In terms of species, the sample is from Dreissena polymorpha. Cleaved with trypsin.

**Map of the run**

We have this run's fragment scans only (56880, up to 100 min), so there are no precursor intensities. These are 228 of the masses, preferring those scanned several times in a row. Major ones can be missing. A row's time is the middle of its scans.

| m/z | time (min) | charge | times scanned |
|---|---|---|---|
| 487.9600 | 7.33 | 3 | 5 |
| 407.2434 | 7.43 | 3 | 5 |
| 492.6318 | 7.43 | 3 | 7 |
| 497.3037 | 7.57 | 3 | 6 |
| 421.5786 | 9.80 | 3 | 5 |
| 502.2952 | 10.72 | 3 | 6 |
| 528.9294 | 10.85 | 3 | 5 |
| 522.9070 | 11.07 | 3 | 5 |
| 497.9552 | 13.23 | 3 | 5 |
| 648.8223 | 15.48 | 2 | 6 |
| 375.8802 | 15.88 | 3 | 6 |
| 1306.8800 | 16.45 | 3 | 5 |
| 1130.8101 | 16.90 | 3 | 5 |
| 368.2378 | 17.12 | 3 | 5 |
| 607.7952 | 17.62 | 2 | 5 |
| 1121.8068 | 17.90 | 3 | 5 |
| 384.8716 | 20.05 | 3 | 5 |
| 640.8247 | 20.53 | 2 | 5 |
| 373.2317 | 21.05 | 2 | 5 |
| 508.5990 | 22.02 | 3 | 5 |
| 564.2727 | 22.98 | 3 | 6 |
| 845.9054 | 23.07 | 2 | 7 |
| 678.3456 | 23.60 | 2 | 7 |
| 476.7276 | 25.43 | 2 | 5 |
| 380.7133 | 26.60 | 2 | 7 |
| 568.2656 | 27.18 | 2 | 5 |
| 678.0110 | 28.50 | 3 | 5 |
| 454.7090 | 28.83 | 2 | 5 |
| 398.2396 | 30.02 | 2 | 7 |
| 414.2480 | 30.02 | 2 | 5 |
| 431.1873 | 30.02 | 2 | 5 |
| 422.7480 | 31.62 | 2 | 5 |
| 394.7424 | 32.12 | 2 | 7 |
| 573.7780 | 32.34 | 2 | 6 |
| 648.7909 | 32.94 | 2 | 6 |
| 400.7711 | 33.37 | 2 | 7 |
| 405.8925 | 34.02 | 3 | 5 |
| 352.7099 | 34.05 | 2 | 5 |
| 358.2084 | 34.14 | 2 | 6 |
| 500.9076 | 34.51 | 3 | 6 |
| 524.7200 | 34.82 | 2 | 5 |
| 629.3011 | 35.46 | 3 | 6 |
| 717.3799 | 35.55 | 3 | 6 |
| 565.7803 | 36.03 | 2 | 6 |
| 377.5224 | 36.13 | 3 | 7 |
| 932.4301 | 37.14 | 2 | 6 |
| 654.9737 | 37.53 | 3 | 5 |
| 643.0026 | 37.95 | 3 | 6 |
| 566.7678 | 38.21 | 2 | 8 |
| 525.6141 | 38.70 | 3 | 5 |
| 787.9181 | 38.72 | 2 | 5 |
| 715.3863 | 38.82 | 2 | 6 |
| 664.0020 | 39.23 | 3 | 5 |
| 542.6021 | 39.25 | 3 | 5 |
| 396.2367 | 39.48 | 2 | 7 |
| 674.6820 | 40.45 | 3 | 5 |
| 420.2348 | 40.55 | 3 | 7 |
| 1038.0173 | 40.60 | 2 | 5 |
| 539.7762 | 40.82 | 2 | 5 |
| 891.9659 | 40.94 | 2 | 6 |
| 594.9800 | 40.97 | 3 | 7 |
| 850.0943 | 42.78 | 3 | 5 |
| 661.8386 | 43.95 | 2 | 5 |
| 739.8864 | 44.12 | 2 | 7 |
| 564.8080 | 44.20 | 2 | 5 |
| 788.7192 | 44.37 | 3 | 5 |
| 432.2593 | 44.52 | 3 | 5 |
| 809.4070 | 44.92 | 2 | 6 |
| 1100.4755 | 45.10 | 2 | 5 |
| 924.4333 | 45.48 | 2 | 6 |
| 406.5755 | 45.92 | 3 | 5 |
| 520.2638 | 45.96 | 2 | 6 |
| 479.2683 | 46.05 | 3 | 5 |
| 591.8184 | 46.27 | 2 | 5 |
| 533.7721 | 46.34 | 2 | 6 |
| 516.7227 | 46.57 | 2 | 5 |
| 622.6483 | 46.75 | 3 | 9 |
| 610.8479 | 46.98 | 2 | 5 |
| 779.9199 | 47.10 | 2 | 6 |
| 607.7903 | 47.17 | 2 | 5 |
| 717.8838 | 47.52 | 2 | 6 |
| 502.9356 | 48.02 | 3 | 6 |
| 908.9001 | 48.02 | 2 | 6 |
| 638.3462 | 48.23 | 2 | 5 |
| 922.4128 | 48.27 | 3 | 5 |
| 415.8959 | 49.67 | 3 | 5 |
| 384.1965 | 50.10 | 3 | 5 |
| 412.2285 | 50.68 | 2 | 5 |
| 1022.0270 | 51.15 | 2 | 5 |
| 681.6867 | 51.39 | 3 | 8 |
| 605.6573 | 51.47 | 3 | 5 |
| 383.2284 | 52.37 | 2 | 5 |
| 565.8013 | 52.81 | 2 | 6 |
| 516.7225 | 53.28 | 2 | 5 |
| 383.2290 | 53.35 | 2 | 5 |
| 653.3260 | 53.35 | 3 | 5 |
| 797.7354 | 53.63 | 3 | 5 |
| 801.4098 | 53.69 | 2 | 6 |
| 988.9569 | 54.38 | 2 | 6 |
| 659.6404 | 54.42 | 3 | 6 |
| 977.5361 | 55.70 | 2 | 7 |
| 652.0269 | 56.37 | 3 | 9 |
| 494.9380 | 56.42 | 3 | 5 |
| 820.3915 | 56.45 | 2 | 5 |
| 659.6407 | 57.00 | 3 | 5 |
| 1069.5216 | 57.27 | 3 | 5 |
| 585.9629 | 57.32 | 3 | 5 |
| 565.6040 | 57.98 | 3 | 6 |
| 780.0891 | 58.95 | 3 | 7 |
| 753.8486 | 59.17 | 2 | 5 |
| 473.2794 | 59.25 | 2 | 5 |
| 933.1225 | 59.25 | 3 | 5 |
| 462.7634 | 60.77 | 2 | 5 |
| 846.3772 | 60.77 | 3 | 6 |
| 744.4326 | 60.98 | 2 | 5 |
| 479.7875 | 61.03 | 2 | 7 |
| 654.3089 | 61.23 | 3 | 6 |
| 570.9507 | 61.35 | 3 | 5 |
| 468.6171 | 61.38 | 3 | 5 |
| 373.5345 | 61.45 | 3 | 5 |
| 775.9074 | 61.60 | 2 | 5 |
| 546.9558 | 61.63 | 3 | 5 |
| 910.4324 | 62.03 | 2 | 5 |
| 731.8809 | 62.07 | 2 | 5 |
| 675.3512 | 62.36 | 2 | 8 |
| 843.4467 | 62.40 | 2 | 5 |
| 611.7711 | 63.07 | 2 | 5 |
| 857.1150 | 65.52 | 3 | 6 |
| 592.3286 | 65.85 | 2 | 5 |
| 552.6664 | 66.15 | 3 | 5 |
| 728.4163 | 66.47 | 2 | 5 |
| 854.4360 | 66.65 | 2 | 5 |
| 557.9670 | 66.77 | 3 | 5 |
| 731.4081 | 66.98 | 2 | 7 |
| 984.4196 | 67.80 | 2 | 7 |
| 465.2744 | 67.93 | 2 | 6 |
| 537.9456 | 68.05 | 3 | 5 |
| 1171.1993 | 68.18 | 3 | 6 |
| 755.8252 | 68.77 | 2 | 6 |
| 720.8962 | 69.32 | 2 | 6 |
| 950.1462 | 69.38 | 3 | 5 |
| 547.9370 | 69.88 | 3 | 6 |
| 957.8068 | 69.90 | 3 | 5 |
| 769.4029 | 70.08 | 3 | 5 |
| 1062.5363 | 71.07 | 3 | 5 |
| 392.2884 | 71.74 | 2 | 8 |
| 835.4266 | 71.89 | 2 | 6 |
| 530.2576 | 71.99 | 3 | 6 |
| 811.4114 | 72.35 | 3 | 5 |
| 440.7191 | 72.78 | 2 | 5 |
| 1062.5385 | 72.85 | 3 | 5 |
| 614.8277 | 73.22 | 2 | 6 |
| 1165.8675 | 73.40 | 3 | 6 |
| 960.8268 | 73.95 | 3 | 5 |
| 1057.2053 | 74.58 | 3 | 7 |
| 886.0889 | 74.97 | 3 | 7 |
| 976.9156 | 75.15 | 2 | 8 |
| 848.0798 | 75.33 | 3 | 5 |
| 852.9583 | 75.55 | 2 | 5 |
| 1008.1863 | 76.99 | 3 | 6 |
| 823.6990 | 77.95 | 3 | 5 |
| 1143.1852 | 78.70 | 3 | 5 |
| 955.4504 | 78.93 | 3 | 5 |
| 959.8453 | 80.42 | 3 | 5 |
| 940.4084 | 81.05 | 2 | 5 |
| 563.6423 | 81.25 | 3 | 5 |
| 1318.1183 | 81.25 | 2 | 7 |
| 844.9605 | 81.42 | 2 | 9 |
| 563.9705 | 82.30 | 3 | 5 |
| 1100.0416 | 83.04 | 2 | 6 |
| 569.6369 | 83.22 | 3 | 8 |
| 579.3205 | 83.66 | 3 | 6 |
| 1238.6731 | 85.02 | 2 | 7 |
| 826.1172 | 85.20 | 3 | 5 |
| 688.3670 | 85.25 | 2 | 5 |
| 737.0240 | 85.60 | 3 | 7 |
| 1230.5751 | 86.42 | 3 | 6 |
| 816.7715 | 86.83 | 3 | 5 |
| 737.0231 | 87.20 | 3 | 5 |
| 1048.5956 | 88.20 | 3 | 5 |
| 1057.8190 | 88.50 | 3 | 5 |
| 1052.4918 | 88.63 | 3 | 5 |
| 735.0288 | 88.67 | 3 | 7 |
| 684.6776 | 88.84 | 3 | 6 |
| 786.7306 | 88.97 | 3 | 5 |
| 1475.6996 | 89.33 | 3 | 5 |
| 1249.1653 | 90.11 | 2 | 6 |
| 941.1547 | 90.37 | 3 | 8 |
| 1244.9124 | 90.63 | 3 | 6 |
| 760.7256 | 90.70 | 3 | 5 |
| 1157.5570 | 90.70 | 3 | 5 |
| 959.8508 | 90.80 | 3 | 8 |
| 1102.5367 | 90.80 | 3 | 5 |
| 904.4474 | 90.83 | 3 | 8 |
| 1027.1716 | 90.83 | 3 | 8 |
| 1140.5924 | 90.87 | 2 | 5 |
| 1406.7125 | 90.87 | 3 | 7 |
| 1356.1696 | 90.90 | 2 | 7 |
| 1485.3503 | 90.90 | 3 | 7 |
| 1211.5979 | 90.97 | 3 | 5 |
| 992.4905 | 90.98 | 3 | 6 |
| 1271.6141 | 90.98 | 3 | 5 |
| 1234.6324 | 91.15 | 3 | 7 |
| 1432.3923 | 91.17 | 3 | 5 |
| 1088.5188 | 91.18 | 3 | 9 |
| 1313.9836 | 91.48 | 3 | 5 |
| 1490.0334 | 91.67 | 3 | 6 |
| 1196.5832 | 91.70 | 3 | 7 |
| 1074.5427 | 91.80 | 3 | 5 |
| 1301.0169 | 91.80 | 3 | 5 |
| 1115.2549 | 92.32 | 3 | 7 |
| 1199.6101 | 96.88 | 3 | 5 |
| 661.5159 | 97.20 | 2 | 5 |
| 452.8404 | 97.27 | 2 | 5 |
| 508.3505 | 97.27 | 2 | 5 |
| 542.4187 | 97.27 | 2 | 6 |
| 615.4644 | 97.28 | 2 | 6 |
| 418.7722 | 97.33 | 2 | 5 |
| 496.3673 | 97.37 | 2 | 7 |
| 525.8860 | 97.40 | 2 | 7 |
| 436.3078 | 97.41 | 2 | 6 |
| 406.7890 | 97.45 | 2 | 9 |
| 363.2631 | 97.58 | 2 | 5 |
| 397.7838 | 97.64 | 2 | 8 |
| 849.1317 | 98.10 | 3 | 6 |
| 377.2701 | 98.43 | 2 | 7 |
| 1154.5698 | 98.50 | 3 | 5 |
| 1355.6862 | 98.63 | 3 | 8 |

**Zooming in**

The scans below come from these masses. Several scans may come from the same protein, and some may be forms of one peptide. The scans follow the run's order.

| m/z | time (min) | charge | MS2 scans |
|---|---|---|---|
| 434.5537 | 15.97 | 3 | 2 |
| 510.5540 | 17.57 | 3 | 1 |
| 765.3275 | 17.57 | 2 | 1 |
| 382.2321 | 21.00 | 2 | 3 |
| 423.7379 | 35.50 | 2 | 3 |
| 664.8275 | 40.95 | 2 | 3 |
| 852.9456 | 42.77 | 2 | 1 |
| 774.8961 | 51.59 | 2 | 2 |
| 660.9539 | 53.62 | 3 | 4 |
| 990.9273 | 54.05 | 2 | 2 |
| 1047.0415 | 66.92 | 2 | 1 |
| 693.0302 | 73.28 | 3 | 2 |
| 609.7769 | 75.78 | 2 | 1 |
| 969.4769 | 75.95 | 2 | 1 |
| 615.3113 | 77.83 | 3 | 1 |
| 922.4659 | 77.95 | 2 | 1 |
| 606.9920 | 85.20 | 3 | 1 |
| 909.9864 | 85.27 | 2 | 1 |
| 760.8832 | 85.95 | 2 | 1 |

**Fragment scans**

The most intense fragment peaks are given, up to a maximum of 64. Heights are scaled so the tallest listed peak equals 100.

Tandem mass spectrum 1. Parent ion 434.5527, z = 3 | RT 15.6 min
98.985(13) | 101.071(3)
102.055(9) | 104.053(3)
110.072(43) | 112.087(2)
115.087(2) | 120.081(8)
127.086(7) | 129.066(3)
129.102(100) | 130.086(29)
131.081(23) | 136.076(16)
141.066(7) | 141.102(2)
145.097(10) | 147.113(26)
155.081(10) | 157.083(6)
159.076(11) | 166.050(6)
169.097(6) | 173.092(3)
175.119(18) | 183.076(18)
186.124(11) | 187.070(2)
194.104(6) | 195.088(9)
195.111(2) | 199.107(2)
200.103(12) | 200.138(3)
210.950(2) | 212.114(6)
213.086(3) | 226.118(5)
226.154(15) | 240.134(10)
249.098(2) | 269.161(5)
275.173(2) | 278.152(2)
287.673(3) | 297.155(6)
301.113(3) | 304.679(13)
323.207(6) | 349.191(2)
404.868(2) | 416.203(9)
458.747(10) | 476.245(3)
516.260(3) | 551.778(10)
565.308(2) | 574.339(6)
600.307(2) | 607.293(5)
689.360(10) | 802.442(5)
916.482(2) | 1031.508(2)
Annotation: [(147.11, "y1"), (275.17, "y3"), (689.36, "y6"), (802.44, "y7"), (916.48, "y8"), (458.75, "y8++"), (1031.51, "y9"), (516.26, "y9++"), (551.78, "y10++"), (200.10, "b2"), (129.10, "y1-H2O"), (130.09, "y1-NH3"), (200.14, "y2-H2O"), (607.29, "y11-NH3++"), (183.08, "b2-NH3"), (301.11, "internal ADN"), (101.07, "Imm-Q"), (102.06, "Imm-E"), (112.09, "Imm-R-NH3")]
Top hit: AQADNLEREGAK (secure)
Source protein: Apple domain-containing protein (DPMN_062230, A0A9D4C9F4)

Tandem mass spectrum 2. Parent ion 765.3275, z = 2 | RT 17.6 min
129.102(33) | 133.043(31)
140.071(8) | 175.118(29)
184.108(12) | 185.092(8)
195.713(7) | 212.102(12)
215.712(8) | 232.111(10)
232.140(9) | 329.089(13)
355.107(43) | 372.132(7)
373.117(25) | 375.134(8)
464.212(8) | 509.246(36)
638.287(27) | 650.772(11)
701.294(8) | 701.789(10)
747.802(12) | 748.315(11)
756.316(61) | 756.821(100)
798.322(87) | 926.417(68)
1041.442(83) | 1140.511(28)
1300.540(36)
Annotation: [(175.12, "y1"), (232.14, "y2"), (509.25, "y5"), (638.29, "y6"), (798.32, "y7"), (926.42, "y8"), (1041.44, "y9"), (1140.51, "y10"), (1300.54, "y11"), (650.77, "y11++"), (701.29, "y12++"), (212.10, "b2-H2O"), (372.13, "b3-H2O"), (373.12, "b3-NH3"), (756.32, "precursor-H2O++"), (756.82, "precursor-NH3++"), (375.13, "internal C(+57.02)VD"), (133.04, "Imm-C(cam)"), (701.79, "y12++ 13C")]
Top hit: QTC(+57.02)VDKC(+57.02)EGGYGR (secure)
Source protein: Apple domain-containing protein (DPMN_062230, A0A9D4C9F4)

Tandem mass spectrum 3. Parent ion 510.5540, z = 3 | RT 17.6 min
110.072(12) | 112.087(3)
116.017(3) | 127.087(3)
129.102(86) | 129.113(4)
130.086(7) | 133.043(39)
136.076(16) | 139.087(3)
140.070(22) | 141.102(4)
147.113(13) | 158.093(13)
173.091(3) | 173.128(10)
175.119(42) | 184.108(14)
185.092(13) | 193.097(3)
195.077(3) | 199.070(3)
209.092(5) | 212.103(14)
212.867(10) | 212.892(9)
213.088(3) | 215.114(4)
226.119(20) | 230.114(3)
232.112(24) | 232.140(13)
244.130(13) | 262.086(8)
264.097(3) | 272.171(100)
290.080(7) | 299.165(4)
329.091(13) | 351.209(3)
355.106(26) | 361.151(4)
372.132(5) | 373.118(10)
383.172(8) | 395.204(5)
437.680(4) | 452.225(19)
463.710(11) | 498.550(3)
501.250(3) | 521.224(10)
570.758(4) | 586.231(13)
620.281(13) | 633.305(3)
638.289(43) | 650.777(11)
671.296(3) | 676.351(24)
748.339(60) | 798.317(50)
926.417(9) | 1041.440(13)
The same neutral mass as scan 2, in a different charge state and at about the same time. Recurring here: that scan's y1, y2, y6, y7, y8, y9 and y11++.
Annotation: [(175.12, "y1"), (232.14, "y2"), (395.20, "y3"), (452.23, "y4"), (638.29, "y6"), (798.32, "y7"), (926.42, "y8"), (463.71, "y8++"), (1041.44, "y9"), (521.22, "y9++"), (570.76, "y10++"), (650.78, "y11++"), (230.11, "b2"), (158.09, "y1-NH3"), (215.11, "y2-NH3"), (620.28, "y6-H2O"), (212.10, "b2-H2O"), (213.09, "b2-NH3"), (372.13, "b3-H2O"), (373.12, "b3-NH3"), (586.23, "b5-H2O"), (437.68, "b7-H2O++"), (361.15, "internal TC(+57.02)V"), (112.09, "Imm-R-NH3"), (129.11, "Imm-R"), (133.04, "Imm-C(cam)"), (136.08, "Imm-Y")]
Top hit: QTC(+57.02)VDKC(+57.02)EGGYGR (secure)
Source protein: Apple domain-containing protein (DPMN_062230, A0A9D4C9F4)

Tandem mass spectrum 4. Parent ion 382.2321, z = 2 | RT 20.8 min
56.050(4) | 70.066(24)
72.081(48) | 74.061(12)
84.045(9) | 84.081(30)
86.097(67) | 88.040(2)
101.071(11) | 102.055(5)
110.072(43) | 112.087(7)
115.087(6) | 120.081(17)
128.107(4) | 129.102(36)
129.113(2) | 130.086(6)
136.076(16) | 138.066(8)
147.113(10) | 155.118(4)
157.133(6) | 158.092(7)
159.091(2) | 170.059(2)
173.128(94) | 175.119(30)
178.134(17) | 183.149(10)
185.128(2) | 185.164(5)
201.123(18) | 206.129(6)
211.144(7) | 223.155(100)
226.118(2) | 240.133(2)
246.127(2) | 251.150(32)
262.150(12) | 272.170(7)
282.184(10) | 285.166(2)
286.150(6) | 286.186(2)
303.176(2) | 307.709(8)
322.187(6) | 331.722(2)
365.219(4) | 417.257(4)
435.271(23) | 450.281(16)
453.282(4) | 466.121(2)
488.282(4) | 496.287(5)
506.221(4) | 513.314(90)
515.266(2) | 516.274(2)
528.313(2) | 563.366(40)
Annotation: none made
Top hit: no confident match

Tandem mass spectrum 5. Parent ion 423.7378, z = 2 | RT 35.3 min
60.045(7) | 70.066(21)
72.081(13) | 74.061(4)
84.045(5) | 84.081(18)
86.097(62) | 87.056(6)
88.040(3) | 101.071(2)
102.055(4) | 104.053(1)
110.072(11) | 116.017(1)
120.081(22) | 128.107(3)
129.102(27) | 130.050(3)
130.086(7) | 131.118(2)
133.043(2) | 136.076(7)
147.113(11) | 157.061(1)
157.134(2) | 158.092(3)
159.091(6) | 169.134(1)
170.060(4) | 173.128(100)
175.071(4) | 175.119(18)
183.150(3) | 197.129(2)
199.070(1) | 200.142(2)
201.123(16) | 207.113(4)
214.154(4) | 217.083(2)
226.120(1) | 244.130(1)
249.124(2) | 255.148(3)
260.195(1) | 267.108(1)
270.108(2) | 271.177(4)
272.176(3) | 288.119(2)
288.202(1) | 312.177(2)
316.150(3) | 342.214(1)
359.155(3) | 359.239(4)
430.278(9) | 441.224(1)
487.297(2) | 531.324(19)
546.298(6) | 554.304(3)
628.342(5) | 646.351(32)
Annotation: [(175.12, "y1"), (288.20, "y2"), (359.24, "y3"), (430.28, "y4"), (531.32, "y5"), (646.35, "y6"), (201.12, "b2"), (316.15, "b3"), (158.09, "y1-NH3"), (271.18, "y2-NH3"), (342.21, "y3-NH3"), (628.34, "y6-H2O"), (60.05, "a1"), (173.13, "a2"), (199.07, "internal DT-H2O"), (217.08, "internal DT"), (226.12, "internal TAA-H2O"), (244.13, "internal TAA"), (270.11, "internal DTA-H2O"), (288.12, "internal DTA"), (359.16, "internal DTAA"), (74.06, "Imm-T"), (86.10, "Imm-L/I"), (88.04, "Imm-D")]
Top hit: SLDTAALR (secure)
Source protein: Apple domain-containing protein (DPMN_062230, A0A9D4C9F4)

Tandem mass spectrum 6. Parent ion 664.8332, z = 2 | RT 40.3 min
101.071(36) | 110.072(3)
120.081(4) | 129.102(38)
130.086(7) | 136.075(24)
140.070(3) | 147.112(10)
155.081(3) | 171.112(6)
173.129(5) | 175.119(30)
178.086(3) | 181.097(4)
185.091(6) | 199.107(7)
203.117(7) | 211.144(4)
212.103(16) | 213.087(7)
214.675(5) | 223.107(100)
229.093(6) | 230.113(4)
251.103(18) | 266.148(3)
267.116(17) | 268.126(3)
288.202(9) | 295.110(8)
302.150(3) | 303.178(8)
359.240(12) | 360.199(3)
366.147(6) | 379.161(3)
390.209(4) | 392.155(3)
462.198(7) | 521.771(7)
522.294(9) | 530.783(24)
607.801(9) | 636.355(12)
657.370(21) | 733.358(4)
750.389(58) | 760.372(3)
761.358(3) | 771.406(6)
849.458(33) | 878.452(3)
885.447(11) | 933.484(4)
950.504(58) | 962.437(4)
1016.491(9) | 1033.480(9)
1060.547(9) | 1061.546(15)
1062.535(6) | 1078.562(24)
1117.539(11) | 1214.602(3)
Annotation: [(175.12, "y1"), (288.20, "y2"), (359.24, "y3"), (750.39, "y6"), (849.46, "y7"), (950.50, "y8"), (1078.56, "y9"), (251.10, "b2"), (379.16, "b3"), (733.36, "y6-NH3"), (933.48, "y8-NH3"), (1060.55, "y9-H2O"), (1061.55, "y9-NH3"), (530.78, "y9-H2O++"), (462.20, "b4-H2O"), (223.11, "a2"), (212.10, "internal QT-H2O"), (229.09, "internal NN"), (230.11, "internal QT"), (392.16, "internal NNY"), (101.07, "Imm-Q"), (136.08, "Imm-Y")]
Top hit: SYQTVNNYAIR (secure)
Source protein: Apple domain-containing protein (DPMN_062230, A0A9D4C9F4)

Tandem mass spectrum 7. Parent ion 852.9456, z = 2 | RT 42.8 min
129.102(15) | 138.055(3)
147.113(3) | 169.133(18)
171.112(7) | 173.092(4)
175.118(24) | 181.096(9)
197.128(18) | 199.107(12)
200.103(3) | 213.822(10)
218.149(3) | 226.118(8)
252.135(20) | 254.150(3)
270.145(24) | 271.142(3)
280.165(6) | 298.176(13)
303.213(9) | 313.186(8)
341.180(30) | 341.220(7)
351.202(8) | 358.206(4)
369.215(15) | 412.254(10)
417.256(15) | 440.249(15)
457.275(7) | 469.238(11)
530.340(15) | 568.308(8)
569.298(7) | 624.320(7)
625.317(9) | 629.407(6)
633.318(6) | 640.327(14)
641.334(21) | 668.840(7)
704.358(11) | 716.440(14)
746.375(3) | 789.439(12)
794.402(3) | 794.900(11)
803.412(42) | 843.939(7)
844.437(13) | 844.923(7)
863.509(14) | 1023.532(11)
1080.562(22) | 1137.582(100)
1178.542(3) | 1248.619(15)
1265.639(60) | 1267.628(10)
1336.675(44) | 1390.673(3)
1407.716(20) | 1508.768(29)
Annotation: [(175.12, "y1"), (303.21, "y2"), (417.26, "y3"), (530.34, "y4"), (629.41, "y5"), (716.44, "y6"), (863.51, "y7"), (1023.53, "y8"), (1080.56, "y9"), (1137.58, "y10"), (569.30, "y10++"), (1265.64, "y11"), (633.32, "y11++"), (1336.68, "y12"), (668.84, "y12++"), (1407.72, "y13"), (704.36, "y13++"), (1508.77, "y14"), (803.41, "y15++"), (197.13, "b2"), (298.18, "b3"), (369.22, "b4"), (440.25, "b5"), (568.31, "b6"), (1248.62, "y11-NH3"), (624.32, "y11-H2O++"), (1390.67, "y13-NH3"), (746.38, "y14-NH3++"), (794.40, "y15-H2O++"), (794.90, "y15-NH3++"), (280.17, "b3-H2O"), (351.20, "b4-H2O"), (169.13, "a2"), (341.22, "a4"), (412.25, "a5"), (843.94, "precursor-H2O++"), (844.44, "precursor-NH3++"), (171.11, "internal PT-CO"), (173.09, "internal TA"), (181.10, "internal PT-H2O"), (199.11, "internal PT"), (200.10, "internal AQ"), (252.14, "internal PTA-H2O"), (270.15, "internal PTA"), (271.14, "internal AAQ"), (341.18, "internal PTAA"), (469.24, "internal PTAAQ")]
Top hit: VPTAAQGGC(+57.02)FSVLNKR (secure)
Source protein: Elongation factor EFG domain-containing protein (DPMN_107684, A0A9D4QL98)

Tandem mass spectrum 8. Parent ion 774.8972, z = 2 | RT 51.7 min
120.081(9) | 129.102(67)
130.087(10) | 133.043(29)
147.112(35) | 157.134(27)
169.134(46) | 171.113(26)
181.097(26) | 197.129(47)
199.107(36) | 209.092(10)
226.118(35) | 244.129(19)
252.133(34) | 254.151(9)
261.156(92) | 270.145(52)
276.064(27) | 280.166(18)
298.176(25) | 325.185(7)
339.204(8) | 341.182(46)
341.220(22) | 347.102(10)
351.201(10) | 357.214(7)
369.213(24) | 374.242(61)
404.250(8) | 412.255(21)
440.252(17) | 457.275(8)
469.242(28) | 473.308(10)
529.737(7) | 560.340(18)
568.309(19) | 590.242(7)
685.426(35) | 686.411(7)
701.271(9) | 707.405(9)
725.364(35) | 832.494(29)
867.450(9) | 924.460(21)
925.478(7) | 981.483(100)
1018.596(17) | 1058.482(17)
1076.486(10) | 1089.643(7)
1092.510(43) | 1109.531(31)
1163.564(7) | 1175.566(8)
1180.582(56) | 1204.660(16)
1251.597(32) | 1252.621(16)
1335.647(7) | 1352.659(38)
Relative to scan 7, this peptide measures about 156.10 Da lighter. Shared peaks include that scan's b2, b3, b4, b5 and b6. Moved by the same mass: scan 7's y2 to 147.11 (y1 here), y3 to 261.16 (y2 here), y4 to 374.24 (y3 here), y5 to 473.31 (y4 here), y6 to 560.34 (y5 here).
Annotation: [(147.11, "y1"), (261.16, "y2"), (374.24, "y3"), (473.31, "y4"), (560.34, "y5"), (707.41, "y6"), (867.45, "y7"), (924.46, "y8"), (981.48, "y9"), (1109.53, "y10"), (1180.58, "y11"), (1251.60, "y12"), (1352.66, "y13"), (725.36, "y14++"), (197.13, "b2"), (298.18, "b3"), (369.21, "b4"), (440.25, "b5"), (568.31, "b6"), (1076.49, "b11"), (1175.57, "b12"), (129.10, "y1-H2O"), (130.09, "y1-NH3"), (244.13, "y2-NH3"), (357.21, "y3-NH3"), (1092.51, "y10-NH3"), (1163.56, "y11-NH3"), (1335.65, "y13-NH3"), (280.17, "b3-H2O"), (351.20, "b4-H2O"), (1058.48, "b11-H2O"), (169.13, "a2"), (341.22, "a4"), (412.26, "a5"), (171.11, "internal PT-CO"), (181.10, "internal PT-H2O"), (199.11, "internal PT"), (252.13, "internal PTA-H2O"), (270.15, "internal PTA"), (341.18, "internal PTAA"), (469.24, "internal PTAAQ"), (120.08, "Imm-F"), (133.04, "Imm-C(cam)")]
Top hit: VPTAAQGGC(+57.02)FSVLNK (secure)
Source protein: Elongation factor EFG domain-containing protein (DPMN_107684, A0A9D4QL98)

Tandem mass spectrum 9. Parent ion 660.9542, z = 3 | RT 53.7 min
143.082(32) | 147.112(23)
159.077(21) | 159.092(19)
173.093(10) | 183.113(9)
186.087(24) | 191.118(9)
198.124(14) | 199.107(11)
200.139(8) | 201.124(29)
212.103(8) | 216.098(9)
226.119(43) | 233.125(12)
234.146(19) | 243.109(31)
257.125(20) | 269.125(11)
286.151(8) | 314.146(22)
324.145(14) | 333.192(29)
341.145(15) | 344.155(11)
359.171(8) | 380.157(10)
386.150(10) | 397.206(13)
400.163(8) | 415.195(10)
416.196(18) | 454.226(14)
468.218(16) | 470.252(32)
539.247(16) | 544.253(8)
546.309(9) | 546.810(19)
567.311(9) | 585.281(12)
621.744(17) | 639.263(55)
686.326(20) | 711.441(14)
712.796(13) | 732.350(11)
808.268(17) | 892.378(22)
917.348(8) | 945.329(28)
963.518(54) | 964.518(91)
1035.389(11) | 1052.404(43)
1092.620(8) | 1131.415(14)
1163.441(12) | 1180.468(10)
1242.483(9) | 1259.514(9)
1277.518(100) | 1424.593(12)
Annotation: [(147.11, "y1"), (333.19, "y2"), (470.25, "y3"), (585.28, "y4"), (732.35, "y5"), (892.38, "y6"), (1052.40, "y7"), (1180.47, "y8"), (1277.52, "y9"), (639.26, "y9++"), (1424.59, "y10"), (712.80, "y10++"), (143.08, "b2"), (1035.39, "y7-NH3"), (1163.44, "y8-NH3"), (1259.51, "y9-H2O"), (226.12, "b3-H2O"), (468.22, "b6-H2O"), (686.33, "b8-H2O"), (159.08, "internal TG"), (173.09, "internal AT"), (186.09, "internal GQ"), (216.10, "internal TGG"), (243.11, "internal GGQ"), (257.13, "internal GQA"), (314.15, "internal GGQA"), (324.15, "internal HW"), (344.16, "internal TGGQ"), (386.15, "internal PQC(+57.02)"), (400.16, "internal FDH"), (159.09, "Imm-W")]
Top hit: AATGGQAFPQC(+57.02)C(+57.02)FDHWK (secure)
Source protein: Elongation factor EFG domain-containing protein (DPMN_107684, A0A9D4QL98)

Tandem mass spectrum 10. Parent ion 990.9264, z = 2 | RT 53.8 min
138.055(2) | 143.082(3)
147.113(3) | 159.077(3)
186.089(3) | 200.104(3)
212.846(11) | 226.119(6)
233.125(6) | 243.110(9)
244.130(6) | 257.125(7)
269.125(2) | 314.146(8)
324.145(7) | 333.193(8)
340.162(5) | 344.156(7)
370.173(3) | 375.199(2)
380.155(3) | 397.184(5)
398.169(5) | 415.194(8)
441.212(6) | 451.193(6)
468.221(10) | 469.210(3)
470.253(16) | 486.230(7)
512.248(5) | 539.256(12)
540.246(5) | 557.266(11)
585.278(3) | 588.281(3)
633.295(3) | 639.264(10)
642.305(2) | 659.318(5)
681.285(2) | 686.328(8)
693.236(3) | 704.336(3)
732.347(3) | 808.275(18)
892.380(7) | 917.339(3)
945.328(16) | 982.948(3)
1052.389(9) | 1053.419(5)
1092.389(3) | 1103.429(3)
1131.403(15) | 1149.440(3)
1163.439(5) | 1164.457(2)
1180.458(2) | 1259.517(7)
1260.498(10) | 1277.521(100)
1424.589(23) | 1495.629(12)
The same neutral mass as scan 9, in a different charge state and at about the same time. Shared peaks include that scan's y3, y4, y5, y6, y8, y9, y9++ and y10.
Annotation: [(147.11, "y1"), (333.19, "y2"), (470.25, "y3"), (585.28, "y4"), (732.35, "y5"), (892.38, "y6"), (1180.46, "y8"), (1277.52, "y9"), (639.26, "y9++"), (1424.59, "y10"), (1495.63, "y11"), (143.08, "b2"), (244.13, "b3"), (486.23, "b6"), (557.27, "b7"), (704.34, "b8"), (1163.44, "y8-NH3"), (1259.52, "y9-H2O"), (1260.50, "y9-NH3"), (226.12, "b3-H2O"), (340.16, "b5-H2O"), (468.22, "b6-H2O"), (469.21, "b6-NH3"), (539.26, "b7-H2O"), (540.25, "b7-NH3"), (686.33, "b8-H2O"), (159.08, "internal TG"), (186.09, "internal GQ"), (200.10, "internal QA"), (243.11, "internal GGQ"), (257.13, "internal GQA"), (314.15, "internal GGQA"), (324.15, "internal HW"), (344.16, "internal TGGQ"), (808.28, "internal PQC(+57.02)C(+57.02)FD")]
Top hit: AATGGQAFPQC(+57.02)C(+57.02)FDHWK (secure)
Source protein: Elongation factor EFG domain-containing protein (DPMN_107684, A0A9D4QL98)

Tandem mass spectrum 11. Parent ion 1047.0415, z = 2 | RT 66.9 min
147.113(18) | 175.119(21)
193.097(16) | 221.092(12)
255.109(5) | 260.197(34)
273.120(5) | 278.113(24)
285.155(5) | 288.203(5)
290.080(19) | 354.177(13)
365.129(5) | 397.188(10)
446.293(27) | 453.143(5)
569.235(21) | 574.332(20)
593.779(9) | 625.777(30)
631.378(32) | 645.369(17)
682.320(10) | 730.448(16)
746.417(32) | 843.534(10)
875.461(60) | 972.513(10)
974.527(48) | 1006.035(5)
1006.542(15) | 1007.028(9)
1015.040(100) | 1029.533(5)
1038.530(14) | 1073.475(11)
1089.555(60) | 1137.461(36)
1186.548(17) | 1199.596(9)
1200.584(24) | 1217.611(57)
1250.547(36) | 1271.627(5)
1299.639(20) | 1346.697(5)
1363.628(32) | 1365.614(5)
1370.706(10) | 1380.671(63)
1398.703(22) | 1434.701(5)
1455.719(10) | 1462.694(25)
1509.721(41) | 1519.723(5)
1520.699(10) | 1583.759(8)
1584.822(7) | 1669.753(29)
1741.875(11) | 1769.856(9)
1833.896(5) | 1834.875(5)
Annotation: [(147.11, "y1"), (260.20, "y2"), (446.29, "y4"), (631.38, "y6"), (730.45, "y7"), (843.53, "y8"), (1137.46, "b9"), (569.24, "b9++"), (1250.55, "b10"), (625.78, "b10++"), (1363.63, "b11"), (682.32, "b11++"), (1462.69, "b12"), (1519.72, "b13"), (1833.90, "b16"), (1186.55, "b10-CH4SO"), (1299.64, "b11-CH4SO"), (1398.70, "b12-CH4SO"), (1455.72, "b13-CH4SO"), (1434.70, "a12"), (1015.04, "precursor-CH4SO++"), (1038.53, "precursor-NH3++"), (255.11, "internal GQS-H2O"), (273.12, "internal GQS"), (285.16, "internal VGQ")]
Top hit: RGEM(+15.99)QENFEIIVGQSVLK (probable)
Source protein: Elongation factor EFG domain-containing protein (DPMN_107684, A0A9D4QL98)
Likely co-fragmented peptide: GYGFC(+57.02)EYQDVETAQSALR [z=2] - y1 175.12, b2 221.09, b3 278.11, y2 288.20, y5 574.33, y6 645.37, y7 746.42, y8 875.46, y9 974.53, y10 1089.56, y11 1217.61, y12 1380.67, y13 1509.72, y14 1669.75

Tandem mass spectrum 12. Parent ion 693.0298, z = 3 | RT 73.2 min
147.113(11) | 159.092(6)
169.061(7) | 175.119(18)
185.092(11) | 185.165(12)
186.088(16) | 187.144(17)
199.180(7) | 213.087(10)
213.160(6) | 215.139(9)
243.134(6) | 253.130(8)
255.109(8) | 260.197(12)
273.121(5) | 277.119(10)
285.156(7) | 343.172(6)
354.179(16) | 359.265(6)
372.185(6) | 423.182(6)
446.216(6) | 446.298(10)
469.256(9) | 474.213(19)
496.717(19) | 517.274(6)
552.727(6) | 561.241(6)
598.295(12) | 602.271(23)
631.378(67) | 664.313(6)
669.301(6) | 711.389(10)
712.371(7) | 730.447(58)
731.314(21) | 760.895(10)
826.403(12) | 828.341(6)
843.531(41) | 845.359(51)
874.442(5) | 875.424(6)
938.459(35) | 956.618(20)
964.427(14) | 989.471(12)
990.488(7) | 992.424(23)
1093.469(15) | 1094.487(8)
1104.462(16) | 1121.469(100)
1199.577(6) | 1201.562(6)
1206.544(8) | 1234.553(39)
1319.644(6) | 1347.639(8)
Compared with scan 11, the neutral mass is about 16.00 Da lighter. Shared peaks include that scan's y1, y2, y4, y6, y7 and y8. Shifted by that mass, divided by the ion's charge: that scan's b9 to 1121.47, b9++ to 561.24, b10 to 1234.55, b11 to 1347.64.
Annotation: [(147.11, "y1"), (260.20, "y2"), (359.27, "y3"), (446.30, "y4"), (631.38, "y6"), (730.45, "y7"), (843.53, "y8"), (956.62, "y9"), (343.17, "b3"), (474.21, "b4"), (602.27, "b5"), (731.31, "b6"), (845.36, "b7"), (423.18, "b7++"), (992.42, "b8"), (496.72, "b8++"), (1121.47, "b9"), (561.24, "b9++"), (1234.55, "b10"), (1347.64, "b11"), (215.14, "y4-NH3++"), (552.73, "b9-NH3++"), (446.22, "a4"), (964.43, "a8"), (1093.47, "a9"), (1319.64, "a11"), (185.17, "internal IV-CO"), (186.09, "internal GQ"), (213.16, "internal IV"), (243.13, "internal EI"), (255.11, "internal GQS-H2O"), (273.12, "internal GQS"), (277.12, "internal FE"), (285.16, "internal VGQ"), (372.19, "internal VGQS")]
Top hit: RGEMQENFEIIVGQSVLK (secure)
Source protein: Elongation factor EFG domain-containing protein (DPMN_107684, A0A9D4QL98)

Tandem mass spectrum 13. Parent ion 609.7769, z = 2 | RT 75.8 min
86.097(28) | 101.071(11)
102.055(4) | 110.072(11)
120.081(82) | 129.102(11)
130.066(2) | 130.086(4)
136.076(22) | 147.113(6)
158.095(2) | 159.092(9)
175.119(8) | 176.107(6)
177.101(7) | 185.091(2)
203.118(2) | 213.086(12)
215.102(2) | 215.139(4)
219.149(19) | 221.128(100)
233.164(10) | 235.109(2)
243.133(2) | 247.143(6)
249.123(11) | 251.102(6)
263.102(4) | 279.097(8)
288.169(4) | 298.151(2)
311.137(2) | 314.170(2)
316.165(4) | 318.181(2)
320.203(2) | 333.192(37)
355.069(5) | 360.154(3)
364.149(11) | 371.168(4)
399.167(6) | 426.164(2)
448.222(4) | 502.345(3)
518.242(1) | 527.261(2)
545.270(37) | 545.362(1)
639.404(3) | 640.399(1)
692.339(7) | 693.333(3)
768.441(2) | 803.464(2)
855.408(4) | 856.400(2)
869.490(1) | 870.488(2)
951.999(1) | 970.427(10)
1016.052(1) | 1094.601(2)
Annotation: [(147.11, "y1"), (333.19, "y2"), (448.22, "y3"), (545.27, "y4"), (692.34, "y5"), (855.41, "y6"), (970.43, "y7"), (249.12, "b2"), (364.15, "b3"), (129.10, "y1-H2O"), (130.09, "y1-NH3"), (316.17, "y2-NH3"), (527.26, "y4-H2O"), (221.13, "a2"), (185.09, "internal PD-CO"), (213.09, "internal PD"), (235.11, "internal FD-CO"), (251.10, "internal DY-CO"), (263.10, "internal FD"), (279.10, "internal DY"), (311.14, "internal YF"), (360.15, "internal FPD"), (399.17, "internal PDW"), (426.16, "internal FDY"), (120.08, "Imm-F"), (136.08, "Imm-Y"), (159.09, "Imm-W")]
Top hit: TFDYFPDWK (secure)
Source protein: Apple domain-containing protein (DPMN_062230, A0A9D4C9F4)

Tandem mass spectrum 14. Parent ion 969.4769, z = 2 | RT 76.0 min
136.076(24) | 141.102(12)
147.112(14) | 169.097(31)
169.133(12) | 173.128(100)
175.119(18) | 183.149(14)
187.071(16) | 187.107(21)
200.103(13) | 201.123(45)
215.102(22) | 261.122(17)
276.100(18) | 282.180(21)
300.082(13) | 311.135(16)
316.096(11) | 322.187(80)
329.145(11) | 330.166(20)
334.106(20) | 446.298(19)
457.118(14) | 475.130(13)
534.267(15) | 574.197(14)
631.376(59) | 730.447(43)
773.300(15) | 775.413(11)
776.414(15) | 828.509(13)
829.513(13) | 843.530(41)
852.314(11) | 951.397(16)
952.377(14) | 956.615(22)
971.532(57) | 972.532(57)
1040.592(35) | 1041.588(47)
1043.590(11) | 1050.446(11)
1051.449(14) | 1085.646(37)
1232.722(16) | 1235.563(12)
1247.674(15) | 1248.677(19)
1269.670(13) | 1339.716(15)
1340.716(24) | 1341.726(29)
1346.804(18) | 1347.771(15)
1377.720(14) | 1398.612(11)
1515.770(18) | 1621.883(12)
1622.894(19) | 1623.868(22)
Relative to scan 11, the neutral mass is about 155.13 Da lighter. Shared peaks include that scan's y1, y4, y6, y7 and y8.
Annotation: [(147.11, "y1"), (446.30, "y4"), (631.38, "y6"), (730.45, "y7"), (843.53, "y8"), (956.62, "y9"), (1085.65, "y10"), (1232.72, "y11"), (187.07, "b2"), (334.11, "b3"), (316.10, "b3-H2O")]
Top hit: GEM(+15.99)QEN(+0.98)FEIIVGQSVLK (probable) / GEM(+15.99)QENFEIIVGQSVLK selected as M+1 (outside chance) / GEM(+15.99)Q(+0.98)ENFEIIVGQSVLK (outside chance)
Source protein: Elongation factor EFG domain-containing protein (DPMN_107684, A0A9D4QL98)

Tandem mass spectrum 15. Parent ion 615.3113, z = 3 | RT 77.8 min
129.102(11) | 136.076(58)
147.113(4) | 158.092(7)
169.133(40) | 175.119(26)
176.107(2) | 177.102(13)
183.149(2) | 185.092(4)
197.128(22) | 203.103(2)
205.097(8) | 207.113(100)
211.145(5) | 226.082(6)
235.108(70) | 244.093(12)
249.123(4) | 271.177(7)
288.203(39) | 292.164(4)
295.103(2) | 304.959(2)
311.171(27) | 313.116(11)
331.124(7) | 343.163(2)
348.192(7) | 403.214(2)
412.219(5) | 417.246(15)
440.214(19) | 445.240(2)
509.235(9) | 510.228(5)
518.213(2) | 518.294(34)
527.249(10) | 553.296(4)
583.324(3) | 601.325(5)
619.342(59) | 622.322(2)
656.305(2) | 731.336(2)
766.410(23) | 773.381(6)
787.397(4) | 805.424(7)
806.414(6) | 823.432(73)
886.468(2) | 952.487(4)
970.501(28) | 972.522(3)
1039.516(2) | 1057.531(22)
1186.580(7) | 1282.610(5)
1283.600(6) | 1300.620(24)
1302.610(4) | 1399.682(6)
Annotation: [(175.12, "y1"), (288.20, "y2"), (417.25, "y3"), (518.29, "y4"), (619.34, "y5"), (766.41, "y6"), (823.43, "y7"), (412.22, "y7++"), (970.50, "y8"), (1057.53, "y9"), (1186.58, "y10"), (1300.62, "y11"), (1399.68, "y12"), (235.11, "b2"), (348.19, "b3"), (445.24, "b4"), (787.40, "b7"), (158.09, "y1-NH3"), (271.18, "y2-NH3"), (601.33, "y5-H2O"), (403.21, "y7-H2O++"), (952.49, "y8-H2O"), (1039.52, "y9-H2O"), (1282.61, "y11-H2O"), (1283.60, "y11-NH3"), (207.11, "a2"), (169.13, "internal PV-CO"), (177.10, "internal FG-CO"), (183.15, "internal LP-CO"), (185.09, "internal TT-H2O"), (197.13, "internal PV"), (203.10, "internal TT"), (205.10, "internal FG"), (211.15, "internal LP"), (226.08, "internal NE-H2O"), (244.09, "internal NE"), (249.12, "internal FT"), (311.17, "internal PVN"), (313.12, "internal NES-H2O"), (331.12, "internal NES"), (343.16, "internal VNE"), (440.21, "internal PVNE"), (527.25, "internal PVNES"), (136.08, "Imm-Y")]
Top hit: AYLPVNESFGFTTELR (secure)
Source protein: Elongation factor EFG domain-containing protein (DPMN_107684, A0A9D4QL98)

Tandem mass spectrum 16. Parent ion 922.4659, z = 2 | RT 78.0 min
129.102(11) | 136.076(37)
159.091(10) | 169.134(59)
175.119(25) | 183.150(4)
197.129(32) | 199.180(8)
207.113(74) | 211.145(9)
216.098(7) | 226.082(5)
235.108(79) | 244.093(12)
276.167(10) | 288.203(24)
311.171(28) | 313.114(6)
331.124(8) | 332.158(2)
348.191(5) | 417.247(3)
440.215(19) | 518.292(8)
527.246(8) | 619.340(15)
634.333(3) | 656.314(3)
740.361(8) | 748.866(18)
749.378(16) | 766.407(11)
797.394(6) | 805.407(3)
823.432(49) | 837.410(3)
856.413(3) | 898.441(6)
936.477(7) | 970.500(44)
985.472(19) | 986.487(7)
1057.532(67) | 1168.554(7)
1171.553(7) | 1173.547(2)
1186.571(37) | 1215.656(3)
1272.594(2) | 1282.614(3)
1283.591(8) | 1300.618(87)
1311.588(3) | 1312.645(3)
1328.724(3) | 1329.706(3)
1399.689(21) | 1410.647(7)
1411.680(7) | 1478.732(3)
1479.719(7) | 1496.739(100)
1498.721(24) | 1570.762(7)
Same neutral mass as scan 15, in a different charge state and at about the same time. Recurring here: that scan's y5, y6, y7, y8, y9, y10, y11 and y12.
Annotation: [(175.12, "y1"), (288.20, "y2"), (417.25, "y3"), (518.29, "y4"), (619.34, "y5"), (766.41, "y6"), (823.43, "y7"), (970.50, "y8"), (1057.53, "y9"), (1186.57, "y10"), (1300.62, "y11"), (1399.69, "y12"), (1496.74, "y13"), (748.87, "y13++"), (805.41, "y14++"), (235.11, "b2"), (348.19, "b3"), (749.38, "y6-NH3"), (1168.55, "y10-H2O"), (1282.61, "y11-H2O"), (1283.59, "y11-NH3"), (1478.73, "y13-H2O"), (1479.72, "y13-NH3"), (740.36, "y13-NH3++"), (856.41, "b8-H2O"), (1410.65, "b13-NH3"), (207.11, "a2"), (169.13, "internal PV-CO"), (183.15, "internal LP-CO"), (197.13, "internal PV"), (211.15, "internal LP"), (216.10, "internal NE-CO"), (226.08, "internal NE-H2O"), (244.09, "internal NE"), (311.17, "internal PVN"), (313.11, "internal NES-H2O"), (331.12, "internal NES"), (440.22, "internal PVNE"), (527.25, "internal PVNES"), (136.08, "Imm-Y")]
Top hit: AYLPVNESFGFTTELR (secure)
Source protein: Elongation factor EFG domain-containing protein (DPMN_107684, A0A9D4QL98)

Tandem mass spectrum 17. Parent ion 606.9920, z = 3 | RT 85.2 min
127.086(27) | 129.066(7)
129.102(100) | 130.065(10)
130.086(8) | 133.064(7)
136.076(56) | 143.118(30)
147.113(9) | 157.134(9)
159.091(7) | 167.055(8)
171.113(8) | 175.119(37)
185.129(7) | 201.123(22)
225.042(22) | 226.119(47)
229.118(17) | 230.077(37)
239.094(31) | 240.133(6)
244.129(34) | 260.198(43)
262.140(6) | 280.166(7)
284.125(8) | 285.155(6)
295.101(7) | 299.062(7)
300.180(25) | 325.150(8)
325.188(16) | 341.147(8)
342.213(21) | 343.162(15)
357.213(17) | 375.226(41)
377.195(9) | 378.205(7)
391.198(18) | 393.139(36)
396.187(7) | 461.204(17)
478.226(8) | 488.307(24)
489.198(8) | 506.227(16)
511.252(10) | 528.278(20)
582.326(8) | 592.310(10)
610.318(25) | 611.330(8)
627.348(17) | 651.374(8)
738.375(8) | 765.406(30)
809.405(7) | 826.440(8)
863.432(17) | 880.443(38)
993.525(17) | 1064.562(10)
Annotation: [(260.20, "y2"), (375.23, "y3"), (488.31, "y4"), (651.37, "y5"), (765.41, "y6"), (880.44, "y7"), (993.53, "y8"), (1064.56, "y9"), (171.11, "b2"), (342.21, "b3"), (528.28, "b5"), (627.35, "b6"), (378.21, "b7++"), (826.44, "b8"), (357.21, "y3-H2O"), (325.19, "b3-NH3"), (511.25, "b5-NH3"), (610.32, "b6-NH3"), (738.38, "b7-NH3"), (809.41, "b8-NH3"), (143.12, "a2"), (157.13, "internal AL-CO"), (185.13, "internal AL"), (201.12, "internal LD-CO"), (229.12, "internal LD"), (230.08, "internal DN"), (244.13, "internal DK"), (285.16, "internal GVQ"), (343.16, "internal LDN"), (391.20, "internal NYL"), (393.14, "internal DNY"), (506.23, "internal LDNY"), (136.08, "Imm-Y")]
Top hit: GLK(+43.01)EGVQALDNYLDKL (probable)
Source protein: Elongation factor EFG domain-containing protein (DPMN_107684, A0A9D4QL98)

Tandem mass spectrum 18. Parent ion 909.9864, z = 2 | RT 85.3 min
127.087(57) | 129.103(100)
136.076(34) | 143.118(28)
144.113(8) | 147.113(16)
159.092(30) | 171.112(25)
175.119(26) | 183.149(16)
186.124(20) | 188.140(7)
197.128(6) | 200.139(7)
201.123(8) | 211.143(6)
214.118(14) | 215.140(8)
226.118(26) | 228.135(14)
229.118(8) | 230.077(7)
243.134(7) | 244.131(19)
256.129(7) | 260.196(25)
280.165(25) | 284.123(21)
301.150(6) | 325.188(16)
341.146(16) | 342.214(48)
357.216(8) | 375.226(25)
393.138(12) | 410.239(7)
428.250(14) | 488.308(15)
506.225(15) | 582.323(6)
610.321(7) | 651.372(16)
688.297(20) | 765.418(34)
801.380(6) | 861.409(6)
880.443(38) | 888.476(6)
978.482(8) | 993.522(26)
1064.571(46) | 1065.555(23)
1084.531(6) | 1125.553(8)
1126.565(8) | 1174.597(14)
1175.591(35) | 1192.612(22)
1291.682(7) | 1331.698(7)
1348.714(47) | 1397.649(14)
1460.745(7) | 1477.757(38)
Same neutral mass as scan 17, at another charge and at about the same time. Recurring here: scan 17's y2, y3, y4, y5, y6, y7, y8 and y9.
Annotation: [(260.20, "y2"), (375.23, "y3"), (488.31, "y4"), (651.37, "y5"), (765.42, "y6"), (880.44, "y7"), (993.52, "y8"), (1064.57, "y9"), (1192.61, "y10"), (1291.68, "y11"), (1348.71, "y12"), (1477.76, "y13"), (171.11, "b2"), (342.21, "b3"), (357.22, "y3-H2O"), (1174.60, "y10-H2O"), (1175.59, "y10-NH3"), (1331.70, "y12-NH3"), (1460.75, "y13-NH3"), (325.19, "b3-NH3"), (610.32, "b6-NH3"), (143.12, "a2"), (200.14, "internal VQ-CO"), (201.12, "internal LD-CO"), (228.14, "internal VQ"), (229.12, "internal LD"), (230.08, "internal DN"), (244.13, "internal DK"), (301.15, "internal K(+43.01)E"), (393.14, "internal DNY"), (506.23, "internal LDNY"), (136.08, "Imm-Y")]
Top hit: GLK(+43.01)EGVQALDNYLDKL (probable)
Source protein: Elongation factor EFG domain-containing protein (DPMN_107684, A0A9D4QL98)

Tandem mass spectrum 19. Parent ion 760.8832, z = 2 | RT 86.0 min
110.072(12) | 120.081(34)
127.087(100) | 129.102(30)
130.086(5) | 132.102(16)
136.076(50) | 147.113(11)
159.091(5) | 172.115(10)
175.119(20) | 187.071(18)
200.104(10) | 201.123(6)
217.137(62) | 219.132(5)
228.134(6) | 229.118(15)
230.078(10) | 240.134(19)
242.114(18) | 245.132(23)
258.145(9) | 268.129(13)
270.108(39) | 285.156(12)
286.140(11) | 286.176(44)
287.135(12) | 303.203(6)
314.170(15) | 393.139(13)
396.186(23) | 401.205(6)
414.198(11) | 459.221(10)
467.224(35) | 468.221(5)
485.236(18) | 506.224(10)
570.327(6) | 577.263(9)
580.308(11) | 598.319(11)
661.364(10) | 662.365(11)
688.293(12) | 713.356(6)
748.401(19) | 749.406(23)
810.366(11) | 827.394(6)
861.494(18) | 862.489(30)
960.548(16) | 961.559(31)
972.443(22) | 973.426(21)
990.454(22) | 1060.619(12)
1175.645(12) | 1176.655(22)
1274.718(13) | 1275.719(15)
Annotation: [(132.10, "y1"), (303.20, "y2"), (187.07, "b2"), (286.14, "b3"), (414.20, "b4"), (485.24, "b5"), (598.32, "b6"), (713.36, "b7"), (827.39, "b8"), (990.45, "b9"), (286.18, "y2-NH3"), (401.21, "y3-NH3"), (268.13, "b3-H2O"), (396.19, "b4-H2O"), (467.22, "b5-H2O"), (580.31, "b6-H2O"), (810.37, "b8-NH3"), (972.44, "b9-H2O"), (973.43, "b9-NH3"), (258.15, "a3"), (570.33, "a6"), (285.16, "internal GVQ"), (393.14, "internal DNY"), (506.22, "internal LDNY"), (136.08, "Imm-Y")]
Top hit: EGVQALDNYLDK(+43.01)L (probable)
Source protein: Elongation factor EFG domain-containing protein (DPMN_107684, A0A9D4QL98)

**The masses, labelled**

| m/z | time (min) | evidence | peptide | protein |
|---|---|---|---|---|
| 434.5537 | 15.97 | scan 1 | AQADNLEREGAK | Apple domain-containing protein (A0A9D4C9F4) |
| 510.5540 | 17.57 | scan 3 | QTC(+57.02)VDKC(+57.02)EGGYGR | Apple domain-containing protein (A0A9D4C9F4) |
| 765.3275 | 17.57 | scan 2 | QTC(+57.02)VDKC(+57.02)EGGYGR | Apple domain-containing protein (A0A9D4C9F4) |
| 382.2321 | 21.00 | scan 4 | unknown | - |
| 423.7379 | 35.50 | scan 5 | SLDTAALR | Apple domain-containing protein (A0A9D4C9F4) |
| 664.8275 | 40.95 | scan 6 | SYQTVNNYAIR | Apple domain-containing protein (A0A9D4C9F4) |
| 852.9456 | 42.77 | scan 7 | VPTAAQGGC(+57.02)FSVLNKR | Elongation factor EFG domain-containing protein (A0A9D4QL98) |
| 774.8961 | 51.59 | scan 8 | VPTAAQGGC(+57.02)FSVLNK | Elongation factor EFG domain-containing protein (A0A9D4QL98) |
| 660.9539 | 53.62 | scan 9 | AATGGQAFPQC(+57.02)C(+57.02)FDHWK | Elongation factor EFG domain-containing protein (A0A9D4QL98) |
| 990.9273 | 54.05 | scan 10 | AATGGQAFPQC(+57.02)C(+57.02)FDHWK | Elongation factor EFG domain-containing protein (A0A9D4QL98) |
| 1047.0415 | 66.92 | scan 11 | RGEM(+15.99)QENFEIIVGQSVLK | Elongation factor EFG domain-containing protein (A0A9D4QL98) |
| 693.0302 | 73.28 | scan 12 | RGEMQENFEIIVGQSVLK | Elongation factor EFG domain-containing protein (A0A9D4QL98) |
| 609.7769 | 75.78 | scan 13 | TFDYFPDWK | Apple domain-containing protein (A0A9D4C9F4) |
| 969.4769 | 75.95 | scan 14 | GEM(+15.99)QEN(+0.98)FEIIVGQSVLK (modification uncertain) | Elongation factor EFG domain-containing protein (A0A9D4QL98) |
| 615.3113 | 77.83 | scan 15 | AYLPVNESFGFTTELR | Elongation factor EFG domain-containing protein (A0A9D4QL98) |
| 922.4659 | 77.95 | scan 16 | AYLPVNESFGFTTELR | Elongation factor EFG domain-containing protein (A0A9D4QL98) |
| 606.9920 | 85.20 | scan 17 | GLK(+43.01)EGVQALDNYLDKL | Elongation factor EFG domain-containing protein (A0A9D4QL98) |
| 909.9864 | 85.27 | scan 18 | GLK(+43.01)EGVQALDNYLDKL | Elongation factor EFG domain-containing protein (A0A9D4QL98) |
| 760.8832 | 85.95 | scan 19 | EGVQALDNYLDK(+43.01)L | Elongation factor EFG domain-containing protein (A0A9D4QL98) |

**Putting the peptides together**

- Scans 1, 2, 3, 5, 6 and 13: 5 peptides of Apple domain-containing protein (DPMN_062230, A0A9D4C9F4). These scans cover residues 64-75, 78-85, 216-239 and 268-276 of its 329 residues.
- Scans 7, 8, 9, 10, 11, 12, 14, 15, 16, 17, 18 and 19: 8 peptides of Elongation factor EFG domain-containing protein (DPMN_107684, A0A9D4QL98). These scans cover residues 19-85 and 111-126 of its 126 residues.